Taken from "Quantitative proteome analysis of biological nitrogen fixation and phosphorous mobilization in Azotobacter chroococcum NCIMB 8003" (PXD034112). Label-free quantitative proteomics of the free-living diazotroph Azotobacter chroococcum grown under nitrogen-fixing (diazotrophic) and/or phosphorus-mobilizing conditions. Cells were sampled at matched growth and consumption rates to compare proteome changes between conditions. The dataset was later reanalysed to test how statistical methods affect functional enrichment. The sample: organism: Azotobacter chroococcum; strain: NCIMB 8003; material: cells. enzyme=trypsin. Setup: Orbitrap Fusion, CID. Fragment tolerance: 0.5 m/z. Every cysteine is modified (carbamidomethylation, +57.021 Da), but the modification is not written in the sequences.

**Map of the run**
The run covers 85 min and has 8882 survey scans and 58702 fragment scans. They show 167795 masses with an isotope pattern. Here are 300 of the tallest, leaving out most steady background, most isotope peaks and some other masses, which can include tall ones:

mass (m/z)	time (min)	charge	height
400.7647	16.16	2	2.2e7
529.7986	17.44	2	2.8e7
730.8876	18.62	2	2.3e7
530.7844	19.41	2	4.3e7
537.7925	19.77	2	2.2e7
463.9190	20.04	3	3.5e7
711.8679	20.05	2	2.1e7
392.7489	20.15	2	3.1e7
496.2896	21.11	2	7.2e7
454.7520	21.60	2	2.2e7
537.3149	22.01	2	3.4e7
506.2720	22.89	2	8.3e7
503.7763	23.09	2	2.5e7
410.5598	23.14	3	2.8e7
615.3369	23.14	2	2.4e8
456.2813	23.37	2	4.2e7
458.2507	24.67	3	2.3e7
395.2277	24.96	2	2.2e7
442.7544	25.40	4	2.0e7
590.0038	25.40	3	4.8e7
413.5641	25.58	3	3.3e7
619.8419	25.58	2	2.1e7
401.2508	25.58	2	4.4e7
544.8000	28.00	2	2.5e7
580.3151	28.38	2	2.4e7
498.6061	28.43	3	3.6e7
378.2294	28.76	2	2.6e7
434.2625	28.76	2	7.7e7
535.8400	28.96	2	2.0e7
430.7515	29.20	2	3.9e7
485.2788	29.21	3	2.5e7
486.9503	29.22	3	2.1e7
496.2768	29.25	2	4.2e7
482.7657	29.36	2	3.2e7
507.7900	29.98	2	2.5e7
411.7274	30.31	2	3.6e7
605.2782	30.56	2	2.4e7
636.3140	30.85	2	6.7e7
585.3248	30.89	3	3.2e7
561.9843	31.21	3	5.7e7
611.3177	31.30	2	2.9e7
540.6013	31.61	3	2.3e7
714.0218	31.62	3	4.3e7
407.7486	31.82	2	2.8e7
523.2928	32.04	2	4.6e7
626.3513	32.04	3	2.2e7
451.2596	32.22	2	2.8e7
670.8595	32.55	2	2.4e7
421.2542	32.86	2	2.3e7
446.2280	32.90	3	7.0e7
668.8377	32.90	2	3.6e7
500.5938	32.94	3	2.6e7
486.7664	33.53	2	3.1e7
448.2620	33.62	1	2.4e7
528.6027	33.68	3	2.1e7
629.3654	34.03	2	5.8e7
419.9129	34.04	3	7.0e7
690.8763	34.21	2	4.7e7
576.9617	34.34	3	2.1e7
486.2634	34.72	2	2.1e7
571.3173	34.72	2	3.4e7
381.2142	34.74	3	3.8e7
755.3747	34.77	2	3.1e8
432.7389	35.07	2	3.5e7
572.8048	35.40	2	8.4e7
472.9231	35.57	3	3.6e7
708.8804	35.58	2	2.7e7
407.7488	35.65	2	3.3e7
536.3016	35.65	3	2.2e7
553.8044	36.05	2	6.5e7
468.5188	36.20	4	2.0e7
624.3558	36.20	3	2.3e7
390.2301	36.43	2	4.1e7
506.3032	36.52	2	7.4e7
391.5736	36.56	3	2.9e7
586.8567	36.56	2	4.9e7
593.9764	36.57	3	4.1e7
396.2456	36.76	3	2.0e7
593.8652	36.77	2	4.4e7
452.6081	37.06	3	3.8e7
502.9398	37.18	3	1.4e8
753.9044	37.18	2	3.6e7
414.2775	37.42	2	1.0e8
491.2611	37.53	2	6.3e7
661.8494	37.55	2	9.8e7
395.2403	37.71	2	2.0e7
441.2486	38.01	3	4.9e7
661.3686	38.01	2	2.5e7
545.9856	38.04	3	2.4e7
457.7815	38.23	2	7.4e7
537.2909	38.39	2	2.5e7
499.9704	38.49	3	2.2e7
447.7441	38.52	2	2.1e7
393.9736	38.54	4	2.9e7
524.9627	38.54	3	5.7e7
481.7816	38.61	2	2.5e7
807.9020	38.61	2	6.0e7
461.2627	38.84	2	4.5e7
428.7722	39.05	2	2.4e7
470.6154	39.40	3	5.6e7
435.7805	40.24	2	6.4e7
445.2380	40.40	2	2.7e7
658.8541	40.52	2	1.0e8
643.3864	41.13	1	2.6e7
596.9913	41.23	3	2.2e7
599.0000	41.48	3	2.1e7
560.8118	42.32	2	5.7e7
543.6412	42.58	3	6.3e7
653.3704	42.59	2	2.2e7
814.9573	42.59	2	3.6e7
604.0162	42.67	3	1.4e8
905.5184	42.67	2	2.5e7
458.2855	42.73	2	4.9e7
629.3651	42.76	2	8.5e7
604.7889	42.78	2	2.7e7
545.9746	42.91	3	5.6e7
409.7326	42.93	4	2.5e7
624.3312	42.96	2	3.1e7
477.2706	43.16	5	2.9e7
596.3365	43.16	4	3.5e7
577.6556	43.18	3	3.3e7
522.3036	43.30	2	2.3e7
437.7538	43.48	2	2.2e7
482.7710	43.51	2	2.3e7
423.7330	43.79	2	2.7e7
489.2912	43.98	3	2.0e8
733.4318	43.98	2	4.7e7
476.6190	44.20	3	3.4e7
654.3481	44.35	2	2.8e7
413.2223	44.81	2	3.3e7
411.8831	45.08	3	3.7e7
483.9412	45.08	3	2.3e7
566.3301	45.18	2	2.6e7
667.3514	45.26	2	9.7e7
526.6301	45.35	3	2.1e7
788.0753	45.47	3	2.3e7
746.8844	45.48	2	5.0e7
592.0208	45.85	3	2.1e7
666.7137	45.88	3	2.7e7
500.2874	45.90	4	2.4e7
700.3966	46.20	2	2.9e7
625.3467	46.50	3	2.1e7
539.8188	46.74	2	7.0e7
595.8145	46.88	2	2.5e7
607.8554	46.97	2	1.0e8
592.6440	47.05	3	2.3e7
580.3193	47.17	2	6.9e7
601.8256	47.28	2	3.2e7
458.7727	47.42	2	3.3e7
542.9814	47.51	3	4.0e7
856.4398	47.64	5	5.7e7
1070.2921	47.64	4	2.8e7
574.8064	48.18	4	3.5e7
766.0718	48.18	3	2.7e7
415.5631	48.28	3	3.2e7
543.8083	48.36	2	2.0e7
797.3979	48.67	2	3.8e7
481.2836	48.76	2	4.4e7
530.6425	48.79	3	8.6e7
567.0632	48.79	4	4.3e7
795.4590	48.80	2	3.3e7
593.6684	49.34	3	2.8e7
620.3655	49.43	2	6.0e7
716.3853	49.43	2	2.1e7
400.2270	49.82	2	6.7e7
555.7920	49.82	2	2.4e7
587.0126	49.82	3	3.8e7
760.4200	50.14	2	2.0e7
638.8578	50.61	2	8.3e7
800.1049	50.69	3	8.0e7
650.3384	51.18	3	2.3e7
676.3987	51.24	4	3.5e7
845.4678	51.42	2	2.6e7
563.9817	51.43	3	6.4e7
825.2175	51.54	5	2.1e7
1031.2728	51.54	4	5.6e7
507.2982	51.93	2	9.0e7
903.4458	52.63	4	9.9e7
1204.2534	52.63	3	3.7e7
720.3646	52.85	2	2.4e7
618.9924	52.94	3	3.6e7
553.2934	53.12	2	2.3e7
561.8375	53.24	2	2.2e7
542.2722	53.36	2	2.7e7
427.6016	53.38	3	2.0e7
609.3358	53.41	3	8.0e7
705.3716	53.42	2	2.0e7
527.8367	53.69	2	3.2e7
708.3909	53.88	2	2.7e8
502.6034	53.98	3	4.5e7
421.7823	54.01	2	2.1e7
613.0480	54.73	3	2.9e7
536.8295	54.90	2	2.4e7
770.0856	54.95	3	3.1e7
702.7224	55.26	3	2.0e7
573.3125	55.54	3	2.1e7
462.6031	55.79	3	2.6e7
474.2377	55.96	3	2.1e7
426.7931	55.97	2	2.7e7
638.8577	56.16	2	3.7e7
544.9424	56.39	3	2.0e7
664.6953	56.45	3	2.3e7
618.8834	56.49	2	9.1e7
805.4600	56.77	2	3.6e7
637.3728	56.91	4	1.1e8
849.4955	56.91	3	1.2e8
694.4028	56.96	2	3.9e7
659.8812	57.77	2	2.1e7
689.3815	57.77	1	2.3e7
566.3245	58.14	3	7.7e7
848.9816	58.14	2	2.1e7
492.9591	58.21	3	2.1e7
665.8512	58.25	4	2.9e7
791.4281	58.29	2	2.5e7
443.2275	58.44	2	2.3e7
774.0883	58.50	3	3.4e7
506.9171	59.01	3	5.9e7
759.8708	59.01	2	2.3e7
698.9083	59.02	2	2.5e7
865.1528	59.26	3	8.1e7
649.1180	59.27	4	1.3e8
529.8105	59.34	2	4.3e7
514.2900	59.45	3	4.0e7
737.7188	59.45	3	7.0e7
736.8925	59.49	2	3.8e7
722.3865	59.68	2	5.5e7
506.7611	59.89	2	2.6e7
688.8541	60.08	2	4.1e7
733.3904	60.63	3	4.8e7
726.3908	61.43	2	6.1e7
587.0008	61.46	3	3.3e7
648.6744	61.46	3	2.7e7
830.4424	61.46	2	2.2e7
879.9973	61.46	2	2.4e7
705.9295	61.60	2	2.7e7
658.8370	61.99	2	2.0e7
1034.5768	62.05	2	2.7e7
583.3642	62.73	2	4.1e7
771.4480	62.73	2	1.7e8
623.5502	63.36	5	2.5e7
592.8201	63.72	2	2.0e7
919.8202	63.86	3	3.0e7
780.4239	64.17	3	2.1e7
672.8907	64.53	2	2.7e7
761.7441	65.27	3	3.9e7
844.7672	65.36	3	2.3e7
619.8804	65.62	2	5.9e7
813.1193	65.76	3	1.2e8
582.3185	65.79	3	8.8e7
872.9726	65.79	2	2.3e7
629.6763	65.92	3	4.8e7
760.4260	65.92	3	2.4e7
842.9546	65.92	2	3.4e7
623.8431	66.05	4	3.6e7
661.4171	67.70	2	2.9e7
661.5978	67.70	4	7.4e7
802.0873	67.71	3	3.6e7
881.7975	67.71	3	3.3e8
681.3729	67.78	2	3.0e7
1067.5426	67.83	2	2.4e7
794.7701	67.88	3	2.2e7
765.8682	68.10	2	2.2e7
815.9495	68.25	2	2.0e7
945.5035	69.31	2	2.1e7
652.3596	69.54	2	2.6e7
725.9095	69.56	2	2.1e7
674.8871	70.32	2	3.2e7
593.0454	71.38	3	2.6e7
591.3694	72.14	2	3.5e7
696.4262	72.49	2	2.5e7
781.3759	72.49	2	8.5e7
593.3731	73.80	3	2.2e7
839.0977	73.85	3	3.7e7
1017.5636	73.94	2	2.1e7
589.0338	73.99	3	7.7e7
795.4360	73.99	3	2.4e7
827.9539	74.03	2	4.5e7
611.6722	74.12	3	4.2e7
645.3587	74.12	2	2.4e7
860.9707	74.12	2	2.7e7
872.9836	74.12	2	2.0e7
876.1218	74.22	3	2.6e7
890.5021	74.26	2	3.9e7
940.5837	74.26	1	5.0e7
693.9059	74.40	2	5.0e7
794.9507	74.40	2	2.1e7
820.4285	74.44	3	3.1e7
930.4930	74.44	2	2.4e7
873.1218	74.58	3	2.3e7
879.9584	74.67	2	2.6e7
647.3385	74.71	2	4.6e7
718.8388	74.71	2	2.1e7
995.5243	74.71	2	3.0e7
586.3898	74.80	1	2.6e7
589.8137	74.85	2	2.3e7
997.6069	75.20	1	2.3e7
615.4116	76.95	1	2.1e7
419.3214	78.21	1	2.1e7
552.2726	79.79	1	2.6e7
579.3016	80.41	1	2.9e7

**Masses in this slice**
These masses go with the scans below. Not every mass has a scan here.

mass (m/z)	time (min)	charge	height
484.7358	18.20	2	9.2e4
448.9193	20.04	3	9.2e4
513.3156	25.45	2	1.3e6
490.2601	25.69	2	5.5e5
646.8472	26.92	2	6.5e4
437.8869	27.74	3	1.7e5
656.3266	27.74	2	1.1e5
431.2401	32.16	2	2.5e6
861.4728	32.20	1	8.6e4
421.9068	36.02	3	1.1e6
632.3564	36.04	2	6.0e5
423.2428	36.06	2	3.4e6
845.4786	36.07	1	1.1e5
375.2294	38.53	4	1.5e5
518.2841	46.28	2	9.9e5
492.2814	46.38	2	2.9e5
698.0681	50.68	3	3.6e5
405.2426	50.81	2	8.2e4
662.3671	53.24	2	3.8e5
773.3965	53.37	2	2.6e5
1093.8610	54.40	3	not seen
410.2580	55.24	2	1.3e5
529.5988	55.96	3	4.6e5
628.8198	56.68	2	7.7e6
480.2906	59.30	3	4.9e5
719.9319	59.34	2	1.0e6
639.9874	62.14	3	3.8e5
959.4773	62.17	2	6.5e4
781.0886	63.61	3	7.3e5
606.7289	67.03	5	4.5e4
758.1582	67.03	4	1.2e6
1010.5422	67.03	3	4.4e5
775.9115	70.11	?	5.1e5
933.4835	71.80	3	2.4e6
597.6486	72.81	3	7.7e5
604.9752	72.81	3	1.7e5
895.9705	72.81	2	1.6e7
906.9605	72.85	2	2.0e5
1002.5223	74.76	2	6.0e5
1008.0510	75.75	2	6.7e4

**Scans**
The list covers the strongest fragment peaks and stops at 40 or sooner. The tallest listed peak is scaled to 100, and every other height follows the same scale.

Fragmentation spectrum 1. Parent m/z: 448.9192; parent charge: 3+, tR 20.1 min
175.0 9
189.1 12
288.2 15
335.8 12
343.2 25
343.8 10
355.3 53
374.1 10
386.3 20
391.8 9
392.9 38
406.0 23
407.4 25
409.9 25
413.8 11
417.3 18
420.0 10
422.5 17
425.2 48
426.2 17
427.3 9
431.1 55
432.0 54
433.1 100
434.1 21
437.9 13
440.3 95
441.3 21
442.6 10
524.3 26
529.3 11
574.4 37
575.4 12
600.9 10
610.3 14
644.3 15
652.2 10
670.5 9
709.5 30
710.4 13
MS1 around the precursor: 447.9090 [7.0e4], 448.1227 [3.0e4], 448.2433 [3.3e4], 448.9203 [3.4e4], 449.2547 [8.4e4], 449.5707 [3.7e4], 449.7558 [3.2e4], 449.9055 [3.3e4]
Peak assignments: none made
What it could be: not identified

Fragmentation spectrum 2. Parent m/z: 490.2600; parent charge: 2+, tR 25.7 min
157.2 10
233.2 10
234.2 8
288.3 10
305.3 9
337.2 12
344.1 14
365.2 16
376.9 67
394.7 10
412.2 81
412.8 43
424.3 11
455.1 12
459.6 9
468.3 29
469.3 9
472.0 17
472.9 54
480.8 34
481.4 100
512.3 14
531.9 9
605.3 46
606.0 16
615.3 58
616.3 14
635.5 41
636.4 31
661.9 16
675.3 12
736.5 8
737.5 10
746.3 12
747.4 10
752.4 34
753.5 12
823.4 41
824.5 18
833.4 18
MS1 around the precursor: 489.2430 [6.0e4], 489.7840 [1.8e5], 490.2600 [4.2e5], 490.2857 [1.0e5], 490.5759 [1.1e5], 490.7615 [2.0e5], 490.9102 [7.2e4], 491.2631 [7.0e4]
Peak assignments: 157.2 = b2 | 234.2 = y2 | 288.3 = y3-NH3 | 305.3 = y3 | 337.2 = a4 | 365.2 = b4 | 376.9 = y6(2+) | 412.2 = y7(2+) | 468.3 = y4 | 469.3 = y4+i | 481.4 = precursor-H2O(2+) | 512.3 = b5 | 615.3 = y5 | 616.3 = y5+i | 675.3 = b6 | 746.3 = b7 | 752.4 = y6 | 753.5 = y6+i | 823.4 = y7 | 824.5 = y7+i | 833.4 = b8
What it could be:
#1 GVAHFYASK - almost certain

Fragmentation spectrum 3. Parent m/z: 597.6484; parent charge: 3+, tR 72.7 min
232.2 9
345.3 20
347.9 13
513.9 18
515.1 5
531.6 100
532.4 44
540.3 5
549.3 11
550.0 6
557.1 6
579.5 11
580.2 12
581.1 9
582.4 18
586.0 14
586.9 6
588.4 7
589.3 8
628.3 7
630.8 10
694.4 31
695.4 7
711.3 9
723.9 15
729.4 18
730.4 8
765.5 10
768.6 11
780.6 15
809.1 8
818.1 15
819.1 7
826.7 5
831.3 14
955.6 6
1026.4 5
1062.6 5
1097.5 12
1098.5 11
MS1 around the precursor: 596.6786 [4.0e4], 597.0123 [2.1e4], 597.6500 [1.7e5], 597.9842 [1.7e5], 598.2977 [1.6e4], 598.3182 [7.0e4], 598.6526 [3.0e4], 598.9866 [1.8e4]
Peak assignments: 232.2 = y2 | 345.3 = y3 | 347.9 = y5(2+) | 513.9 = b11(2+) | 531.6 = y9(2+) or y4 | 540.3 = b12-H2O(2+) | 549.3 = b12(2+) | 582.4 = y10(2+) | 628.3 = b7 | 630.8 = b13(2+) | 694.4 = y5 | 695.4 = y5+i | 711.3 = b8-H2O | 723.9 = b14(2+) | 729.4 = b8 | 730.4 = b8+i | 765.5 = y6 | 768.6 = y14(2+) | 780.6 = b15(2+) | 818.1 = y15(2+) | 955.6 = b10 | 1026.4 = b11 | 1062.6 = y9 | 1097.5 = b12 | 1098.5 = b12+i
What it could be:
#1 GVVGDSLTPEAAYWIGR - almost certain

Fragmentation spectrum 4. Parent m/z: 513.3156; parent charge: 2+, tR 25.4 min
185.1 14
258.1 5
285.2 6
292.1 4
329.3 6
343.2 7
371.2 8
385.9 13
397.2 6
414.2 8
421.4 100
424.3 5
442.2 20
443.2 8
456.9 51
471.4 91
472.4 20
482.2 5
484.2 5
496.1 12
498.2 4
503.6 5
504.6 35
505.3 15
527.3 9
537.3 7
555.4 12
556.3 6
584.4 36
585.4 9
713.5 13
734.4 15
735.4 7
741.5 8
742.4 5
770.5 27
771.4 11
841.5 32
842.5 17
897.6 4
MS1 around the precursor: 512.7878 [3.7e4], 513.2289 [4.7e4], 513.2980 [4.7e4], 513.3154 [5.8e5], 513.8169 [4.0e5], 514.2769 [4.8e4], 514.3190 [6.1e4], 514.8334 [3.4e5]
Peak assignments: 185.1 = b2 | 385.9 = y7(2+) | 414.2 = a5 | 421.4 = y8(2+) | 424.3 = b5-H2O | 442.2 = b5 | 443.2 = b5+i | 456.9 = y9(2+) | 471.4 = y4 | 472.4 = y4+i | 504.6 = precursor-H2O(2+) | 537.3 = b6-H2O | 555.4 = b6 | 584.4 = y5 | 585.4 = y5+i | 713.5 = y6 | 770.5 = y7 | 771.4 = y7+i | 841.5 = y8 | 842.5 = y8+i
What it could be:
#1 IAAGEIPARK - almost certain

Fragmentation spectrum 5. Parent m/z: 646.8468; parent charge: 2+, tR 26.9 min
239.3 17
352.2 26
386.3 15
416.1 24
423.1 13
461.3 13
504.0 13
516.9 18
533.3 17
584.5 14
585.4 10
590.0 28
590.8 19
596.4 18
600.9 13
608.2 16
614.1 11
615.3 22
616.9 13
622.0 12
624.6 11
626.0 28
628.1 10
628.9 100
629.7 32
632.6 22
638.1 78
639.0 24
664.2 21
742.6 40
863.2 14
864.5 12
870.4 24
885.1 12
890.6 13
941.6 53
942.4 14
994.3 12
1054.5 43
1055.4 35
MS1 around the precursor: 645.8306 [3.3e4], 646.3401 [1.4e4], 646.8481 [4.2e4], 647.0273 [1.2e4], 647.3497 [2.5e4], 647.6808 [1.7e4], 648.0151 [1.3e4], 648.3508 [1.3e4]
Peak assignments: 239.3 = b2 | 352.2 = b3 | 386.3 = y3 | 423.1 = b4 | 533.3 = b5-H2O | 596.4 = y10(2+) | 638.1 = precursor-H2O(2+) | 664.2 = b6 | 742.6 = y6 | 870.4 = y7 | 941.6 = y8 | 942.4 = y8+i | 1054.5 = y9 | 1055.4 = y9+i
What it could be:
#1 THLAQLENNPR - almost certain

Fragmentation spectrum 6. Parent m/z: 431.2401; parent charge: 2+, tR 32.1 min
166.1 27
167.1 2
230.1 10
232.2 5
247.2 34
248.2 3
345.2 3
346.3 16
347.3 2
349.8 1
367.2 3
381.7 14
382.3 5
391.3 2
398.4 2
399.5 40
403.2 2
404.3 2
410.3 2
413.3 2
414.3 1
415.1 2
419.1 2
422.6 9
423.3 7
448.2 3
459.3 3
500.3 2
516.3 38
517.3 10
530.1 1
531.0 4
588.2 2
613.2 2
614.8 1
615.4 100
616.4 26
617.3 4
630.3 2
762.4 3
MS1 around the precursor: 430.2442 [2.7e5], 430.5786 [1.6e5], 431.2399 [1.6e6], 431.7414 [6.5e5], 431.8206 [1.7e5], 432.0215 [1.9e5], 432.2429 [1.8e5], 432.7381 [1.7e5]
Peak assignments: 230.1 = y4(2+) or b2-NH3 | 232.2 = y2 | 247.2 = b2 | 345.2 = y3 | 346.3 = b3 | 381.7 = y7(2+) | 403.2 = b4 | 422.6 = precursor-H2O(2+) | 459.3 = y4 | 516.3 = y5 | 615.4 = y6 | 616.4 = y6+i | 762.4 = y7
What it could be:
#1 VM[Oxidation]VGNLGR - almost certain

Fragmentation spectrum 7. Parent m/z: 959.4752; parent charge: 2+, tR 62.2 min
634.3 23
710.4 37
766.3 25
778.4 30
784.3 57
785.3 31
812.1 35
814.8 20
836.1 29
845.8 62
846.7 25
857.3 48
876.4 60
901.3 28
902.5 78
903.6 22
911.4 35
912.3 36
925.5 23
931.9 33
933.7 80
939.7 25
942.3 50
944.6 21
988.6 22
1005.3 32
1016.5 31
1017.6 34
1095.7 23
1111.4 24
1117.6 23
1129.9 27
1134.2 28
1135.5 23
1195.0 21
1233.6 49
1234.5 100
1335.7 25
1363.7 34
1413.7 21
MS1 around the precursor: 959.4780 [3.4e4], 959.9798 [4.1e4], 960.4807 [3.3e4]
Peak assignments: 634.3 = y5 | 766.3 = b7-H2O | 784.3 = b7 | 785.3 = b7+i | 876.4 = y7 | 1005.3 = y8 | 1134.2 = y9 | 1233.6 = y10
What it could be:
#1 DALQEKVEEIEAEQMR - highly likely

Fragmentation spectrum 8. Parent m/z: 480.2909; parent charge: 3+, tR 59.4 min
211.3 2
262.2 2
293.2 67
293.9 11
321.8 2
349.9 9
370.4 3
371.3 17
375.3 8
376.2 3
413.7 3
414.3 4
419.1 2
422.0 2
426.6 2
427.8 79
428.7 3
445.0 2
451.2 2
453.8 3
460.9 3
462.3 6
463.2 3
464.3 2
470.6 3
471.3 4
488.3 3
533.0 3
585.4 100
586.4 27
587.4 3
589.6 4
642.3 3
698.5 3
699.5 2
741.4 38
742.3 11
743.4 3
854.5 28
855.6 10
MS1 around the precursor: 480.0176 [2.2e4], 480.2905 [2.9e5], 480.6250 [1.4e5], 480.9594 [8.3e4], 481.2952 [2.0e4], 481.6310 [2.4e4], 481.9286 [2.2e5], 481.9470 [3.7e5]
Peak assignments: 262.2 = y2 | 293.2 = y5(2+) | 349.9 = y6(2+) | 371.3 = b6(2+) | 375.3 = y3 | 427.8 = b7(2+) | 471.3 = y4-NH3 | 488.3 = y4 | 533.0 = b9(2+) | 585.4 = y5 | 586.4 = y5+i | 589.6 = b10(2+) | 642.3 = b5 | 698.5 = y6 | 699.5 = y6+i | 741.4 = b6 | 742.3 = b6+i | 854.5 = b7 | 855.6 = b7+i
What it could be:
#1 RLQDEVIPLLSR - almost certain

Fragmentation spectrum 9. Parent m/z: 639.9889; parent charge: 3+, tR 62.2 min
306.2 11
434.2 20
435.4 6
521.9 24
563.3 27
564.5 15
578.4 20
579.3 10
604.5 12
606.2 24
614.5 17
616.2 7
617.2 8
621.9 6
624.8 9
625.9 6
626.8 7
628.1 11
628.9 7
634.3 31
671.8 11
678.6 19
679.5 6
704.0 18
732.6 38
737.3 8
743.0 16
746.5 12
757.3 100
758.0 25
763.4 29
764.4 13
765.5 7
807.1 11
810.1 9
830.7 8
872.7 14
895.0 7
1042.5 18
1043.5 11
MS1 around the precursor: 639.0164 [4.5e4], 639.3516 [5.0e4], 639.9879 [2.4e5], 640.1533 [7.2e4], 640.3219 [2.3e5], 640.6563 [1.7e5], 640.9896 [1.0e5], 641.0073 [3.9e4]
Peak assignments: 306.2 = y2 | 434.2 = y3 | 435.4 = y3+i | 521.9 = b9(2+) | 563.3 = y4 | 578.4 = b10(2+) | 616.2 = y5-H2O | 617.2 = y10(2+) or y5-NH3 | 634.3 = y5 | 678.6 = b12(2+) | 743.0 = b13(2+) | 763.4 = y6 | 764.4 = y6+i | 807.1 = b14(2+) | 810.1 = y13(2+) | 872.7 = b15(2+) | 1042.5 = b9 | 1043.5 = b9+i
What it could be:
#1 DALQEKVEEIEAEQMR - almost certain

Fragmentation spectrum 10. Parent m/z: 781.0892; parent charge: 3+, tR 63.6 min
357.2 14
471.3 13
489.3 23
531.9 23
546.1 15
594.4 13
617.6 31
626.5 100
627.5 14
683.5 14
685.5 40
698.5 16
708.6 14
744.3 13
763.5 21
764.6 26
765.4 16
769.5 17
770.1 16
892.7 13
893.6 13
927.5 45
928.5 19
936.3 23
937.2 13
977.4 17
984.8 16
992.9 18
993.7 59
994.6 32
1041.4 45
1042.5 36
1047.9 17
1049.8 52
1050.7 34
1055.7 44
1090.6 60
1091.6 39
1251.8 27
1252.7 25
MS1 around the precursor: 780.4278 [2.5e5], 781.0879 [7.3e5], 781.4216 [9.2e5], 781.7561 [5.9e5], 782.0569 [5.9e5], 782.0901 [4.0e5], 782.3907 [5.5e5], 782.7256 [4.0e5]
Peak assignments: 357.2 = b3 | 471.3 = y4-H2O or b4 | 489.3 = y4 | 546.1 = b9(2+) | 594.4 = b10(2+) | 626.5 = y10(2+) | 892.7 = y14(2+) | 927.5 = y7 | 928.5 = y7+i | 936.3 = y15(2+) | 977.4 = b8 | 992.9 = y16(2+) | 1041.4 = y8 | 1042.5 = y8+i | 1047.9 = b17(2+) | 1049.8 = y17(2+) | 1090.6 = b9 | 1091.6 = b9+i | 1251.8 = y10 | 1252.7 = y10+i
What it could be:
#1 NELNSYKQLPINFYQIQTK - almost certain

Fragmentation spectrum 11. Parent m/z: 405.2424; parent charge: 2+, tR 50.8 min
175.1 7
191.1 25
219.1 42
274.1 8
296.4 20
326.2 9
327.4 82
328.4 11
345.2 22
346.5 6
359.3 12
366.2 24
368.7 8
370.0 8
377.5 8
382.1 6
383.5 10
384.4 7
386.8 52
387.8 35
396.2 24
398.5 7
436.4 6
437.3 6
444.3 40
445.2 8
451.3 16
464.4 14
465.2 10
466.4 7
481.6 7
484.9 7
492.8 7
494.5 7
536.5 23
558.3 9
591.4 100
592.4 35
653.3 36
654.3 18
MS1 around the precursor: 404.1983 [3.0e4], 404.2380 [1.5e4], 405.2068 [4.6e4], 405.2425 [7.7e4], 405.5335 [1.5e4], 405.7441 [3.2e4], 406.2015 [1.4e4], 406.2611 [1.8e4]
Peak assignments: 175.1 = y1 | 191.1 = a2 | 219.1 = b2 | 274.1 = y2 | 296.4 = y5(2+) | 327.4 = y3-H2O | 345.2 = y3 | 366.2 = b3 | 370.0 = y6(2+) | 396.2 = precursor-H2O(2+) | 437.3 = a4 | 444.3 = y4 | 445.2 = y4+i | 591.4 = y5 | 592.4 = y5+i
What it could be:
#1 AFFVAVR - almost certain

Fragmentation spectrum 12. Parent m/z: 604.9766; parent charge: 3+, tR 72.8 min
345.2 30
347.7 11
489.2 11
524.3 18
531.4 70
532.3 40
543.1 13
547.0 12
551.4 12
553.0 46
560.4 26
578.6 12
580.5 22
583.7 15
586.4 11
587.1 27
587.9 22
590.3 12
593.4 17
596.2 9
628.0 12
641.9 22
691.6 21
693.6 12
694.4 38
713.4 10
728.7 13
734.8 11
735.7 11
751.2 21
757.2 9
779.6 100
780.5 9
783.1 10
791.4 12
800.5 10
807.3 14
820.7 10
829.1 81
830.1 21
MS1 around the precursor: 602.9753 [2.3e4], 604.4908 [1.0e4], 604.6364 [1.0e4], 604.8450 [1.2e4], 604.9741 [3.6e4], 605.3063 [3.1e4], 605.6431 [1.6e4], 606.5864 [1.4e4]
Compared with scan 3, the neutral mass is about 21.98 Da heavier. Shared peaks include that scan's y3 and y5. Moved by the same mass, divided by the ion's charge: scan 3's b12(2+) to 560.4, b13(2+) to 641.9, b14(2+) to 734.8, b15(2+) to 791.4, y10(2+) to 593.4.
Peak assignments: 345.2 = y3 | 489.2 = b10(2+) | 531.4 = y4 | 543.1 = y9(2+) | 560.4 = b12(2+) | 593.4 = y10(2+) | 641.9 = b13(2+) | 693.6 = y12(2+) | 694.4 = y5 | 734.8 = b14(2+) | 751.2 = y13(2+) | 779.6 = y14(2+) | 791.4 = b15(2+) | 829.1 = y15(2+)
What it could be:
#1 GVVGDSLTPEAAYWIGR, carrying a sodium ion in place of a proton (+21.982 Da) at an undetermined site - highly likely

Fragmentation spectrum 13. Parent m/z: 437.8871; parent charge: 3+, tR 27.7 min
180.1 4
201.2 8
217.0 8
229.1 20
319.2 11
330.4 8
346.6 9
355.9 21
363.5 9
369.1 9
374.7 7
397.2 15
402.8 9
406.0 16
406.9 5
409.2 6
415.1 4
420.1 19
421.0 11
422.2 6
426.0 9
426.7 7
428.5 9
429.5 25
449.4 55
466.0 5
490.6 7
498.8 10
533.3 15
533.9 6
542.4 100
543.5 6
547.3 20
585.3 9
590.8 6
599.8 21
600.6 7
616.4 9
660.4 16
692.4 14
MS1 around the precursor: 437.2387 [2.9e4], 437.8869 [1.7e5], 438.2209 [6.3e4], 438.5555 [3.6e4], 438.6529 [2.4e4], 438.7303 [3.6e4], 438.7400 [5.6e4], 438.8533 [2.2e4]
Peak assignments: 201.2 = a2 | 229.1 = b2 | 363.5 = y7(2+) | 397.2 = b4-H2O | 415.1 = b4 | 449.4 = y9(2+) | 498.8 = y10(2+) | 542.4 = y11(2+) | 590.8 = y12-H2O(2+) | 599.8 = y12(2+)
What it could be:
#1 LDSVGDAAAHEAR - almost certain

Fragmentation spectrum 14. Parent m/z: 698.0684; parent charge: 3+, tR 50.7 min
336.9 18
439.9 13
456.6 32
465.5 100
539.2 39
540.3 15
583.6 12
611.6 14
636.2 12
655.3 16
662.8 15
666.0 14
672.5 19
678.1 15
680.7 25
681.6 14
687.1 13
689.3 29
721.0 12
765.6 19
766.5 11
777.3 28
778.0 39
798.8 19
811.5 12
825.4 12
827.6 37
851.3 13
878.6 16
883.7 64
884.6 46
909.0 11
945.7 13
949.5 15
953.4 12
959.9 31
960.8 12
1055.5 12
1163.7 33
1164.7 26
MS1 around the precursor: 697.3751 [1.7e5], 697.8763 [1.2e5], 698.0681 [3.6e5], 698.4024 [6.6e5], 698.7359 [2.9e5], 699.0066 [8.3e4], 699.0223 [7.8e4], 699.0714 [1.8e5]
Peak assignments: 336.9 = y6(2+) | 439.9 = b8(2+) | 465.5 = y8(2+) | 539.2 = b5 | 540.3 = b5+i | 672.5 = y6 | 721.0 = y13(2+) | 765.6 = b7 | 766.5 = b7+i | 777.3 = y14(2+) | 878.6 = b8 | 883.7 = y16(2+) | 959.9 = b18(2+) | 1163.7 = b11 | 1164.7 = b11+i
What it could be:
#1 AVRPDLLLAVDQEGGRVQR - almost certain

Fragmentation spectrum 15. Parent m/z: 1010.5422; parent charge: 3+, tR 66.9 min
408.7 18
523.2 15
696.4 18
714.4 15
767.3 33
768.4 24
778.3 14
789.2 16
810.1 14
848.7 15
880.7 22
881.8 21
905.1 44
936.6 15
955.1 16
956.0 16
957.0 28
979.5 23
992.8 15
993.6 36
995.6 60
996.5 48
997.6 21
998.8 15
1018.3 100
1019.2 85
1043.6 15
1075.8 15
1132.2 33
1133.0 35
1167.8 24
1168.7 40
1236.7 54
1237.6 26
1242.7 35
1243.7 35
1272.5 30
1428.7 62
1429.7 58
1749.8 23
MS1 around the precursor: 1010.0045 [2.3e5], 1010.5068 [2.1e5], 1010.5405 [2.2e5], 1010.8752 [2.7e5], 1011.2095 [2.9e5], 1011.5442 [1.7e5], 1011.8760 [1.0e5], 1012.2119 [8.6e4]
Peak assignments: 408.7 = y7(2+) | 696.4 = b7 | 767.3 = b8 | 880.7 = b9 | 905.1 = y17(2+) or y26(3+) | 995.6 = b10 | 996.5 = b10+i | 1018.3 = y19(2+) | 1075.8 = y20(2+) | 1132.2 = y21(2+) | 1167.8 = y22(2+)
What it could be:
#1 LGFAVAHAIDPEAPAVEGLEPEATELARR - about even

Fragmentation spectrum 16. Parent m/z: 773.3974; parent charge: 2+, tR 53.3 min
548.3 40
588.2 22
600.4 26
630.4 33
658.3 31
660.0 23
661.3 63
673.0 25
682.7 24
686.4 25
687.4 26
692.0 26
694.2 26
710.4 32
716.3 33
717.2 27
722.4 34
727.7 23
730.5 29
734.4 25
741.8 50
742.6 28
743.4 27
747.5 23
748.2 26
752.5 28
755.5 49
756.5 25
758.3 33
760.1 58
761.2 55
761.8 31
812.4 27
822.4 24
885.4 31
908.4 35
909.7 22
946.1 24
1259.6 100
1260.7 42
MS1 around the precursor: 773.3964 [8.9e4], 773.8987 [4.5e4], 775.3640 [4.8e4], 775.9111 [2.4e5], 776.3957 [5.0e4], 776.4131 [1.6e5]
Peak assignments: 548.3 = y5 | 630.4 = y11(2+) | 661.3 = y6 | 694.2 = y12(2+) | 743.4 = y7-NH3 | 885.4 = b8 | 1259.6 = y11 | 1260.7 = y11+i
What it could be:
#1 ASQPDTWVLQASSR - highly likely

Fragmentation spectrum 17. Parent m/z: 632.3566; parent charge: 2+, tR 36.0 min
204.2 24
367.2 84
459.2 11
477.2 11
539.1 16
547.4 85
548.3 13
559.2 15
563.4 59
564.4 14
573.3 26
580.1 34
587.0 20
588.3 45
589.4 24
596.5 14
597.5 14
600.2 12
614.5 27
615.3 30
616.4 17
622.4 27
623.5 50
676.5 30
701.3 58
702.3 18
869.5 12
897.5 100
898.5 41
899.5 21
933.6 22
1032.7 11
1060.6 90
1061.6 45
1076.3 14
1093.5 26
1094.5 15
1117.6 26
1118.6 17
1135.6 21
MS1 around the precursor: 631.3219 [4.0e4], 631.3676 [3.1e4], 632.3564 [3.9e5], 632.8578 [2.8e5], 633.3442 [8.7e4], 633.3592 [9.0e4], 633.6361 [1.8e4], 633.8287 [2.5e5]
Peak assignments: 204.2 = y2 | 367.2 = y3 | 547.4 = y9(2+) | 559.2 = b10(2+) | 563.4 = y5 | 564.4 = y5+i | 588.3 = b5 | 623.5 = precursor-H2O(2+) | 676.5 = y6 | 701.3 = b6 | 702.3 = b6+i | 869.5 = a8 | 897.5 = b8 | 898.5 = b8+i | 933.6 = y8 | 1060.6 = b9 | 1061.6 = b9+i | 1093.5 = y9 | 1094.5 = y9+i | 1117.6 = b10 | 1118.6 = b10+i
What it could be:
#1 AVCTRLPVYGK - almost certain

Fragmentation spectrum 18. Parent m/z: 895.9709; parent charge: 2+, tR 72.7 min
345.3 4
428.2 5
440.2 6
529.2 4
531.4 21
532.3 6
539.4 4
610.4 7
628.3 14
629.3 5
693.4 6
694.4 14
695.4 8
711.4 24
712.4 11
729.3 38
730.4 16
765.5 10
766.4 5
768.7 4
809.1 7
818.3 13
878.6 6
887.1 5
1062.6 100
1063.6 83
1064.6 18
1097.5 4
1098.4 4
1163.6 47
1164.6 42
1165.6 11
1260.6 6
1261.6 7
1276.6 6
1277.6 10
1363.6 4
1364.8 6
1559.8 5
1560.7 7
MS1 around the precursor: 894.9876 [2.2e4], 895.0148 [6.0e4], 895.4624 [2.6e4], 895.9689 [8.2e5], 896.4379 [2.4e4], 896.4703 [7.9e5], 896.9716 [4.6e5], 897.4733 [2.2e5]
Same neutral mass as scan 3, in a different charge state and at about the same time. The peaks in common include that scan's b7, b8, b12, y3, y5, y6, y9 and y14(2+).
Peak assignments: 345.3 = y3 | 428.2 = b5 | 531.4 = y4 | 532.3 = y4+i | 610.4 = b7-H2O | 628.3 = b7 | 629.3 = b7+i | 694.4 = y5 | 695.4 = y5+i | 711.4 = b8-H2O | 712.4 = b8-H2O+i | 729.3 = b8 | 730.4 = b8+i | 765.5 = y6 | 766.4 = y6+i | 768.7 = y14(2+) | 818.3 = y15(2+) or y7-H2O | 887.1 = precursor-H2O(2+) | 1062.6 = y9 | 1063.6 = y9+i | 1097.5 = b12 | 1163.6 = y10 | 1164.6 = y10+i | 1260.6 = b13 | 1276.6 = y11 | 1363.6 = y12 | 1559.8 = b15
What it could be:
#1 GVVGDSLTPEAAYWIGR - almost certain

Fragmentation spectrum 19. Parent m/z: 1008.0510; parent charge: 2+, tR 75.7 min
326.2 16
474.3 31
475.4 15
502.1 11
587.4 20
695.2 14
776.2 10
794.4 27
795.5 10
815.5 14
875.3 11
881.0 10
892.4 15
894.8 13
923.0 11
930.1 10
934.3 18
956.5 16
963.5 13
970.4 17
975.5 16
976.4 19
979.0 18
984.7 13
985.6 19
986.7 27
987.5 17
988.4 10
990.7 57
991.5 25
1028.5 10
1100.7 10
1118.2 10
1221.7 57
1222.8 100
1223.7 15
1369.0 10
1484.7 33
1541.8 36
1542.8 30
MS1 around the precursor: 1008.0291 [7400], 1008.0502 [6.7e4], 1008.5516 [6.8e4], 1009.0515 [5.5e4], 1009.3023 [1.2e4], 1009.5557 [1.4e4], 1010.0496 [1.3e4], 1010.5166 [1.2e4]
Peak assignments: 474.3 = y4 | 587.4 = y5 | 794.4 = b7 | 795.5 = b7+i | 815.5 = y7 | 1221.7 = y11 | 1541.8 = b14 | 1542.8 = b14+i
What it could be:
#1 VDFLGDFPLPVEVIPMAR - highly likely

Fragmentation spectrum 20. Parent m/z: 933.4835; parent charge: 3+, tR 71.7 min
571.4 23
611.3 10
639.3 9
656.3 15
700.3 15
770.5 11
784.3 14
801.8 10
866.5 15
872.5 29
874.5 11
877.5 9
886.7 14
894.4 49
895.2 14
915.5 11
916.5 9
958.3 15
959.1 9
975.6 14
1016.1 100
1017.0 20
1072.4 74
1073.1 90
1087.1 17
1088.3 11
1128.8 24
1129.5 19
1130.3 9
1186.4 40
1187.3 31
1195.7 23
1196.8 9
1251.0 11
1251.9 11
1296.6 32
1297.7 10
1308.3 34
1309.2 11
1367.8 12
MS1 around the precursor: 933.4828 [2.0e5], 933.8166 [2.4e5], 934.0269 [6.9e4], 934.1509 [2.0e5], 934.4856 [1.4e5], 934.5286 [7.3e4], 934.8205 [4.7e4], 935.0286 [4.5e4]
Peak assignments: 611.3 = y5 | 639.3 = b6-NH3 or y17(3+) | 656.3 = b6 | 784.3 = y14(2+) | 894.4 = y16(2+) | 958.3 = y17(2+) | 1072.4 = y19(2+) | 1128.8 = y20(2+) | 1186.4 = y21(2+) | 1251.0 = y22(2+)
What it could be:
#1 AINEDILDQGYTVEGNELVNHLSVR - highly likely

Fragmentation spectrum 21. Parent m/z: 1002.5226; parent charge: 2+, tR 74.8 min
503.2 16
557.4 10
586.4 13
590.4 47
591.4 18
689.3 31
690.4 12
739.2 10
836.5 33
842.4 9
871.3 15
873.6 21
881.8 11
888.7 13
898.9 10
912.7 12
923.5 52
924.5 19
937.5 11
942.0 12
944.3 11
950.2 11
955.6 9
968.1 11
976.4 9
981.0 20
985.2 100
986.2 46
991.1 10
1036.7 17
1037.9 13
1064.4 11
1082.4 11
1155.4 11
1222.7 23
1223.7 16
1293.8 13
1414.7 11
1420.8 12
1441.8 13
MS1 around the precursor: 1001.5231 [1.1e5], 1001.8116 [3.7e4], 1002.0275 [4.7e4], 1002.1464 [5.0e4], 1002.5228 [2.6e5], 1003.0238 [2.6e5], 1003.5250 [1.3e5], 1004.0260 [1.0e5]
Peak assignments: 503.2 = y4 | 590.4 = y5 | 591.4 = y5+i | 689.3 = y6 | 690.4 = y6+i | 836.5 = y7 | 923.5 = y8 | 924.5 = y8+i | 1036.7 = y9 | 1222.7 = y11 | 1223.7 = y11+i | 1293.8 = y12 | 1414.7 = b13
What it could be:
#1 YETVAFADAISFVSTVQR - about even
#2 YETVAFADALSFVSTVQR - about even

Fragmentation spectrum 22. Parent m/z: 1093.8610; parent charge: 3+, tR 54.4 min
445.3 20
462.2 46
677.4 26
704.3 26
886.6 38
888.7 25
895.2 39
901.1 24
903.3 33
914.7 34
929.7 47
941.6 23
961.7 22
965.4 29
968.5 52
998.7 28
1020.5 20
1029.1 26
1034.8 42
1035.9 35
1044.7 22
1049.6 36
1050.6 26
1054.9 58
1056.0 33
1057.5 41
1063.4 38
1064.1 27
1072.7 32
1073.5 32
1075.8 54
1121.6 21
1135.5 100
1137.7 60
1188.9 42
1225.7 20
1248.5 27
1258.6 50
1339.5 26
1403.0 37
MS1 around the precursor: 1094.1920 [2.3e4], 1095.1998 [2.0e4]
Peak assignments: 445.3 = y4-NH3 | 462.2 = y4 | 901.1 = b17(2+) | 903.3 = b8 | 965.4 = b18(2+) | 1020.5 = y9-H2O | 1072.7 = b20(2+) | 1135.5 = y10 | 1188.9 = y22(2+) | 1248.5 = y11 | 1403.0 = y25(2+)
What it could be:
#1 SLGGCQYHVSHPGGLSYETLPVNAYEAESR picked at isotope +1 - about even

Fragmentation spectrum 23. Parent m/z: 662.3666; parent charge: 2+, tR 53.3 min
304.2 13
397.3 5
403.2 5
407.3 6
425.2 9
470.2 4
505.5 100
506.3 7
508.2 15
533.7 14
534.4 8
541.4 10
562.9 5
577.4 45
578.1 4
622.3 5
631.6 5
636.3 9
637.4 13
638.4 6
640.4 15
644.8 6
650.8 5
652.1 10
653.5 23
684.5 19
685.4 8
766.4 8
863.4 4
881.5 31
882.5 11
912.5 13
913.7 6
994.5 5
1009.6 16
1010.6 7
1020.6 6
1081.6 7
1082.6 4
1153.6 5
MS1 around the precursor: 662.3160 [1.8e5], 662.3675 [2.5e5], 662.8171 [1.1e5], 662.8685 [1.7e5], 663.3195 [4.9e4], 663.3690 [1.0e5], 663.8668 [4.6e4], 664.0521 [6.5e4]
Peak assignments: 304.2 = y2 | 403.2 = y3 | 505.5 = y9(2+) | 533.7 = y10(2+) | 577.4 = y11(2+) | 622.3 = b7-H2O | 640.4 = b7 | 653.5 = precursor-H2O(2+) | 684.5 = y6 | 685.4 = y6+i | 912.5 = y8 | 913.7 = y8+i | 1009.6 = y9 | 1010.6 = y9+i | 1020.6 = b11 | 1153.6 = y11
What it could be:
#1 AVSGPPMPLAVER - almost certain

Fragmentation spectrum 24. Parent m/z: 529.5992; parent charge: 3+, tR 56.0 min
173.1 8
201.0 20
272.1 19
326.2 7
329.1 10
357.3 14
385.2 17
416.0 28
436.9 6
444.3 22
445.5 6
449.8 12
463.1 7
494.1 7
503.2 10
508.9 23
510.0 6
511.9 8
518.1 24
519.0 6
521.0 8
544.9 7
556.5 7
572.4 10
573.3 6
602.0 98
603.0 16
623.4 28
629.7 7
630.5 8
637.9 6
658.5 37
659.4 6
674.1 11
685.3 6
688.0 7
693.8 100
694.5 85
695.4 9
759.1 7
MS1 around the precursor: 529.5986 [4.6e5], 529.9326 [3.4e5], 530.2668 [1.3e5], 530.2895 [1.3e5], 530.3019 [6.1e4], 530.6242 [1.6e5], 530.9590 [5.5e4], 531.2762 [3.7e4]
Peak assignments: 173.1 = a2 | 201.0 = b2 | 272.1 = y2 or b3 | 329.1 = y3 | 385.2 = b4 | 444.3 = y4 or y7(2+) | 508.9 = y8(2+) | 572.4 = b9(2+) | 602.0 = y9(2+) | 658.5 = y10(2+) or b11(2+) | 693.8 = y11(2+)
What it could be:
#1 AEAIWEKWEDGPR - almost certain

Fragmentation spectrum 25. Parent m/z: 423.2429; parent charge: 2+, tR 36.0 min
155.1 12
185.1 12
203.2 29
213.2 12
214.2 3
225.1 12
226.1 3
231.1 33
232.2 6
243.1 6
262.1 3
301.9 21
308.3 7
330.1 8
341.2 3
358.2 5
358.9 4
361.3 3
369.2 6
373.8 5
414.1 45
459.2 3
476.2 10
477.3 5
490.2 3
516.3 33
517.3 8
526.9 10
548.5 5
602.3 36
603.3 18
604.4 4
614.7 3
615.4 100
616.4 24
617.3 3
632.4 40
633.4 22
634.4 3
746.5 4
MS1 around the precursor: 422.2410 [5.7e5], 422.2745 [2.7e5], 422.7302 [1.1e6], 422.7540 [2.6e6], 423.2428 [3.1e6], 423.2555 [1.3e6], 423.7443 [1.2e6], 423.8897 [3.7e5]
Compared with scan 6, the neutral mass is about 15.99 Da lighter. Shared peaks include scan 6's y2, y4, y5 and y6. Moved by the same mass, divided by the ion's charge: scan 6's b2 to 231.1, b3 to 330.1, y7 to 746.5, y7(2+) to 373.8.
Peak assignments: 203.2 = a2 | 213.2 = b2-H2O | 231.1 = b2 | 232.2 = y2 | 308.3 = y6(2+) | 330.1 = b3 | 369.2 = b4-H2O | 373.8 = y7(2+) | 414.1 = precursor-H2O(2+) | 459.2 = y4 | 516.3 = y5 | 517.3 = y5+i | 615.4 = y6 | 616.4 = y6+i | 746.5 = y7
What it could be:
#1 VMVGNLGR - almost certain

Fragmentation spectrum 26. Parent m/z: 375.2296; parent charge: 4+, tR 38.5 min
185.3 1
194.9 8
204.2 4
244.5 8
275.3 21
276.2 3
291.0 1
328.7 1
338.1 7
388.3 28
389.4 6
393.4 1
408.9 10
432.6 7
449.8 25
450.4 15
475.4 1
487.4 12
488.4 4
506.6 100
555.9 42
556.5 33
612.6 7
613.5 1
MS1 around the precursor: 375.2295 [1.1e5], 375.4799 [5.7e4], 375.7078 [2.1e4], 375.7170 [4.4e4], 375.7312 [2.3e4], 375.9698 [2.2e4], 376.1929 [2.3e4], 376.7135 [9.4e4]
Peak assignments: 194.9 = y4(2+) | 204.2 = y2 | 244.5 = y5(2+) | 275.3 = y3 | 338.1 = b8(3+) | 388.3 = y4 | 389.4 = y4+i | 408.9 = b10(3+) | 432.6 = b11(3+) | 449.8 = b7(2+) | 487.4 = y5 | 488.4 = y5+i | 506.6 = b8(2+) | 555.9 = b9(2+) | 612.6 = b10(2+)
What it could be:
#1 IRRDDEIIVIAGK - almost certain

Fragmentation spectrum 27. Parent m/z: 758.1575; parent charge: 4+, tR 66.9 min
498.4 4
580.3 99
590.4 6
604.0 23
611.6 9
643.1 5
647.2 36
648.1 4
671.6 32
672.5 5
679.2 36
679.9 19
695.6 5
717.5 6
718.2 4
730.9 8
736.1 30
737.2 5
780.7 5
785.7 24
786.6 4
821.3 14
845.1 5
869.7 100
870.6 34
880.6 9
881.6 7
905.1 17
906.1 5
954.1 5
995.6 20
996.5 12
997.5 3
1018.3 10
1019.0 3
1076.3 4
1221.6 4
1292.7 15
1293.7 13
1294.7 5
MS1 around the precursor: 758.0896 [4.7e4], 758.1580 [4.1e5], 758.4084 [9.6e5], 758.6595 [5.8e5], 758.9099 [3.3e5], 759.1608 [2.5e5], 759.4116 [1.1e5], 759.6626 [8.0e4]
Peak assignments: 580.3 = y16(3+) | 604.0 = y17(3+) | 611.6 = b12(2+) | 643.1 = y11(2+) | 647.2 = b13(2+) or y18(3+) | 671.6 = y12(2+) | 679.2 = y19(3+) | 695.6 = b14(2+) | 717.5 = y20(3+) | 730.9 = b15(2+) | 736.1 = y13(2+) | 780.7 = b16(2+) | 785.7 = y14(2+) | 821.3 = y15(2+) | 845.1 = b17(2+) | 869.7 = y16(2+) | 880.6 = b9 | 905.1 = y17(2+) or y26(3+) | 954.1 = y27(3+) | 995.6 = b10 | 996.5 = b10+i | 1018.3 = y19(2+) | 1221.6 = b12 | 1292.7 = b13 | 1293.7 = b13+i
What it could be:
#1 LGFAVAHAIDPEAPAVEGLEPEATELARR - highly likely

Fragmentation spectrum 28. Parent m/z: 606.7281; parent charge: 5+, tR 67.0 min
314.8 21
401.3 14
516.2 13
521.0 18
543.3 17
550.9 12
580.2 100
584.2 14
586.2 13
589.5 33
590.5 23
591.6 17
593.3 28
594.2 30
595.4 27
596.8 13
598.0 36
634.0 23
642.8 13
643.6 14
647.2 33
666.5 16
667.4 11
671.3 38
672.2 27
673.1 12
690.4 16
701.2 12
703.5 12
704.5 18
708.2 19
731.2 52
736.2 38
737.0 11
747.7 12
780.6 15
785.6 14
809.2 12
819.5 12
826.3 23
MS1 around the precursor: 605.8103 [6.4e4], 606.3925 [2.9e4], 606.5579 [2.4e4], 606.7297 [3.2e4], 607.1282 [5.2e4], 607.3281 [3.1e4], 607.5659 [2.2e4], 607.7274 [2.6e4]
The same neutral mass as scan 27, at another charge and at about the same time. The peaks in common include scan 27's b15(2+), b16(2+), y12(2+), y13(2+), y14(2+) and y16(3+).
Peak assignments: 580.2 = y16(3+) | 671.3 = y12(2+) | 731.2 = b15(2+) | 736.2 = y13(2+) | 780.6 = b16(2+) | 785.6 = y14(2+)
What it could be:
#1 LGFAVAHAIDPEAPAVEGLEPEATELARR - about even

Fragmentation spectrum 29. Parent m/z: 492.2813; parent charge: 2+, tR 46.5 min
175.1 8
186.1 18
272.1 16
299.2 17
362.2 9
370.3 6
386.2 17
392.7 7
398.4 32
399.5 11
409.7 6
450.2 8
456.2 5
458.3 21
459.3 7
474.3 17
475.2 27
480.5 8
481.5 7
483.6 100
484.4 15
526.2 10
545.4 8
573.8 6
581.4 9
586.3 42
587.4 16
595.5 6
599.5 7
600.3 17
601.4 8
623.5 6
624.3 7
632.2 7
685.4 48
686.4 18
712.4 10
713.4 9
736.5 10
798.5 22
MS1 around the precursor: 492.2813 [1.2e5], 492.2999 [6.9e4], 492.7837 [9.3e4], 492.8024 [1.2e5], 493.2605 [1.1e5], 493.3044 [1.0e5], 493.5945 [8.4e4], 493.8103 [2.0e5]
Peak assignments: 175.1 = y1 | 186.1 = b2 | 272.1 = y2 | 299.2 = b3 | 370.3 = a4 | 398.4 = b4 | 399.5 = b4+i | 458.3 = y3 | 459.3 = y3+i | 483.6 = precursor-H2O(2+) | 526.2 = b6 | 586.3 = y5 | 587.4 = y5+i | 685.4 = y6 | 686.4 = y6+i | 712.4 = b7 | 798.5 = y7
What it could be:
#1 GQIVGAWPR - almost certain

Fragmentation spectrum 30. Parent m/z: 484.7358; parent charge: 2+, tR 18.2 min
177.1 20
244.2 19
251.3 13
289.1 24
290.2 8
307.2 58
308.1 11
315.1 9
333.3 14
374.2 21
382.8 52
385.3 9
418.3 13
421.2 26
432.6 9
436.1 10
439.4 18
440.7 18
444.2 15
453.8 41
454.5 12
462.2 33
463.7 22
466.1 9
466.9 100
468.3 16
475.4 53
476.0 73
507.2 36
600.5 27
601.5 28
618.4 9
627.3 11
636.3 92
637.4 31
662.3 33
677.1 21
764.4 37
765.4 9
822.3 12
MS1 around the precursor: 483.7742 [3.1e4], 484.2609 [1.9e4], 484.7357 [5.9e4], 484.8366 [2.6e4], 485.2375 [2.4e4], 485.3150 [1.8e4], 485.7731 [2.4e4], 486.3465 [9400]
Peak assignments: 177.1 = a2 | 289.1 = y2-H2O | 307.2 = y2 | 333.3 = b3 | 382.8 = y6(2+) | 436.1 = y3 | 444.2 = b4-H2O | 462.2 = b4 | 476.0 = precursor-H2O(2+) | 507.2 = y4 | 636.3 = y5 | 637.4 = y5+i | 662.3 = b6 | 764.4 = y6 | 765.4 = y6+i | 822.3 = b7
What it could be:
#1 GFKEAECK - almost certain

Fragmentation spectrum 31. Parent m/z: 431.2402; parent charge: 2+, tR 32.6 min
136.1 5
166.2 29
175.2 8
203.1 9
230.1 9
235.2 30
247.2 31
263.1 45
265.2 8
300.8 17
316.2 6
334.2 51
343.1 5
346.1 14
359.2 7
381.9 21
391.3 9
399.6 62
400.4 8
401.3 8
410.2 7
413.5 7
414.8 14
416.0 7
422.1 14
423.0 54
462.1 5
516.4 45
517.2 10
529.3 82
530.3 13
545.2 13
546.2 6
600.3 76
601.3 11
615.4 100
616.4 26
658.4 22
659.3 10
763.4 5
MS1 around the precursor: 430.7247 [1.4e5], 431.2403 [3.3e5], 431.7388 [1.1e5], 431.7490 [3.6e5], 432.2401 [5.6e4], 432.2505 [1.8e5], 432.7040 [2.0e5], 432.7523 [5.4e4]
The same precursor as scan 6. Recurring here: that scan's b2, b3, y5, y6 and y7(2+).
Peak assignments: 175.2 = y1 | 230.1 = y4(2+) or b2-NH3 | 247.2 = b2 | 346.1 = b3 | 381.9 = y7(2+) | 422.1 = precursor-H2O(2+) | 516.4 = y5 | 615.4 = y6 | 616.4 = y6+i
What it could be:
#1 VM[Oxidation]VGNLGR - almost certain

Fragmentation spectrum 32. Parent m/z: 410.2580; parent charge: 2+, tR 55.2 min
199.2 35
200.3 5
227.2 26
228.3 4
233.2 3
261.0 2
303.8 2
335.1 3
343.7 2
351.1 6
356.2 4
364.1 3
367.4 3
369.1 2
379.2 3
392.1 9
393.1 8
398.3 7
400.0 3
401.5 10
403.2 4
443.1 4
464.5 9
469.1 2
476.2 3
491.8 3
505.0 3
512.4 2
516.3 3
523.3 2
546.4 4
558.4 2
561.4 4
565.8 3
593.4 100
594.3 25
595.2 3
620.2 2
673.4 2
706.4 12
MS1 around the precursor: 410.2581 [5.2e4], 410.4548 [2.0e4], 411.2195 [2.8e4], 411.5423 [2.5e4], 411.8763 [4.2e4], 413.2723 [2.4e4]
Peak assignments: 199.2 = a2 | 227.2 = b2 | 351.1 = y3 | 356.2 = b3 | 401.5 = precursor-H2O(2+) | 464.5 = y4 | 593.4 = y5 | 594.3 = y5+i | 673.4 = b6 | 706.4 = y6
What it could be:
#1 LIELGFK - about even
#2 ILELGFK - about even

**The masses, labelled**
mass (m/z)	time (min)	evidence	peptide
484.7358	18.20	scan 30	GFKEAECK
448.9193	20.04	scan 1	not assigned
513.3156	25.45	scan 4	IAAGEIPARK
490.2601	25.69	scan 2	GVAHFYASK
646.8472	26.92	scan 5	THLAQLENNPR
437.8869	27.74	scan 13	LDSVGDAAAHEAR
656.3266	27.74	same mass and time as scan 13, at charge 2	LDSVGDAAAHEAR
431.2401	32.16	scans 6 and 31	VM[Oxidation]VGNLGR
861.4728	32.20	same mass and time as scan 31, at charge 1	VM[Oxidation]VGNLGR
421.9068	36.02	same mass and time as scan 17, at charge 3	AVCTRLPVYGK
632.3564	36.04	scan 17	AVCTRLPVYGK
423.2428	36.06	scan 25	VMVGNLGR
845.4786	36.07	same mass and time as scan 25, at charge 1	VMVGNLGR
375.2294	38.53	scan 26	IRRDDEIIVIAGK
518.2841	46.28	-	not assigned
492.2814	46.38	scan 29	GQIVGAWPR
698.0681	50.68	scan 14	AVRPDLLLAVDQEGGRVQR
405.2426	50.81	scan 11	AFFVAVR
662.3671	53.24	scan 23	AVSGPPMPLAVER
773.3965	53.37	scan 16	ASQPDTWVLQASSR
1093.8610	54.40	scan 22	SLGGCQYHVSHPGGLSYETLPVNAYEAESR picked at isotope +1 (uncertain)
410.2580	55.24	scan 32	LIELGFK (I or L uncertain)
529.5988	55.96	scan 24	AEAIWEKWEDGPR
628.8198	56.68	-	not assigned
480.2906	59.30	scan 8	RLQDEVIPLLSR
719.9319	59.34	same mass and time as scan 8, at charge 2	RLQDEVIPLLSR
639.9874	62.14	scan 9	DALQEKVEEIEAEQMR
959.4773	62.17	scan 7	DALQEKVEEIEAEQMR
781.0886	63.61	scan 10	NELNSYKQLPINFYQIQTK
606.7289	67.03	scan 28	LGFAVAHAIDPEAPAVEGLEPEATELARR (uncertain)
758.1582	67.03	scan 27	LGFAVAHAIDPEAPAVEGLEPEATELARR
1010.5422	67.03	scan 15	LGFAVAHAIDPEAPAVEGLEPEATELARR (uncertain)
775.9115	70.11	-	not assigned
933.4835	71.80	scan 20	AINEDILDQGYTVEGNELVNHLSVR
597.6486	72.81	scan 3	GVVGDSLTPEAAYWIGR
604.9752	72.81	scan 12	GVVGDSLTPEAAYWIGR and a sodium ion in place of a proton (+21.982 Da), position not fixed by the fragments
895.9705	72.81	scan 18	GVVGDSLTPEAAYWIGR
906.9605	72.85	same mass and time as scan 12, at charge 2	GVVGDSLTPEAAYWIGR and a sodium ion in place of a proton (+21.982 Da), position not fixed by the fragments
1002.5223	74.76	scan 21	YETVAFADAISFVSTVQR (I or L uncertain)
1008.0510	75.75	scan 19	VDFLGDFPLPVEVIPMAR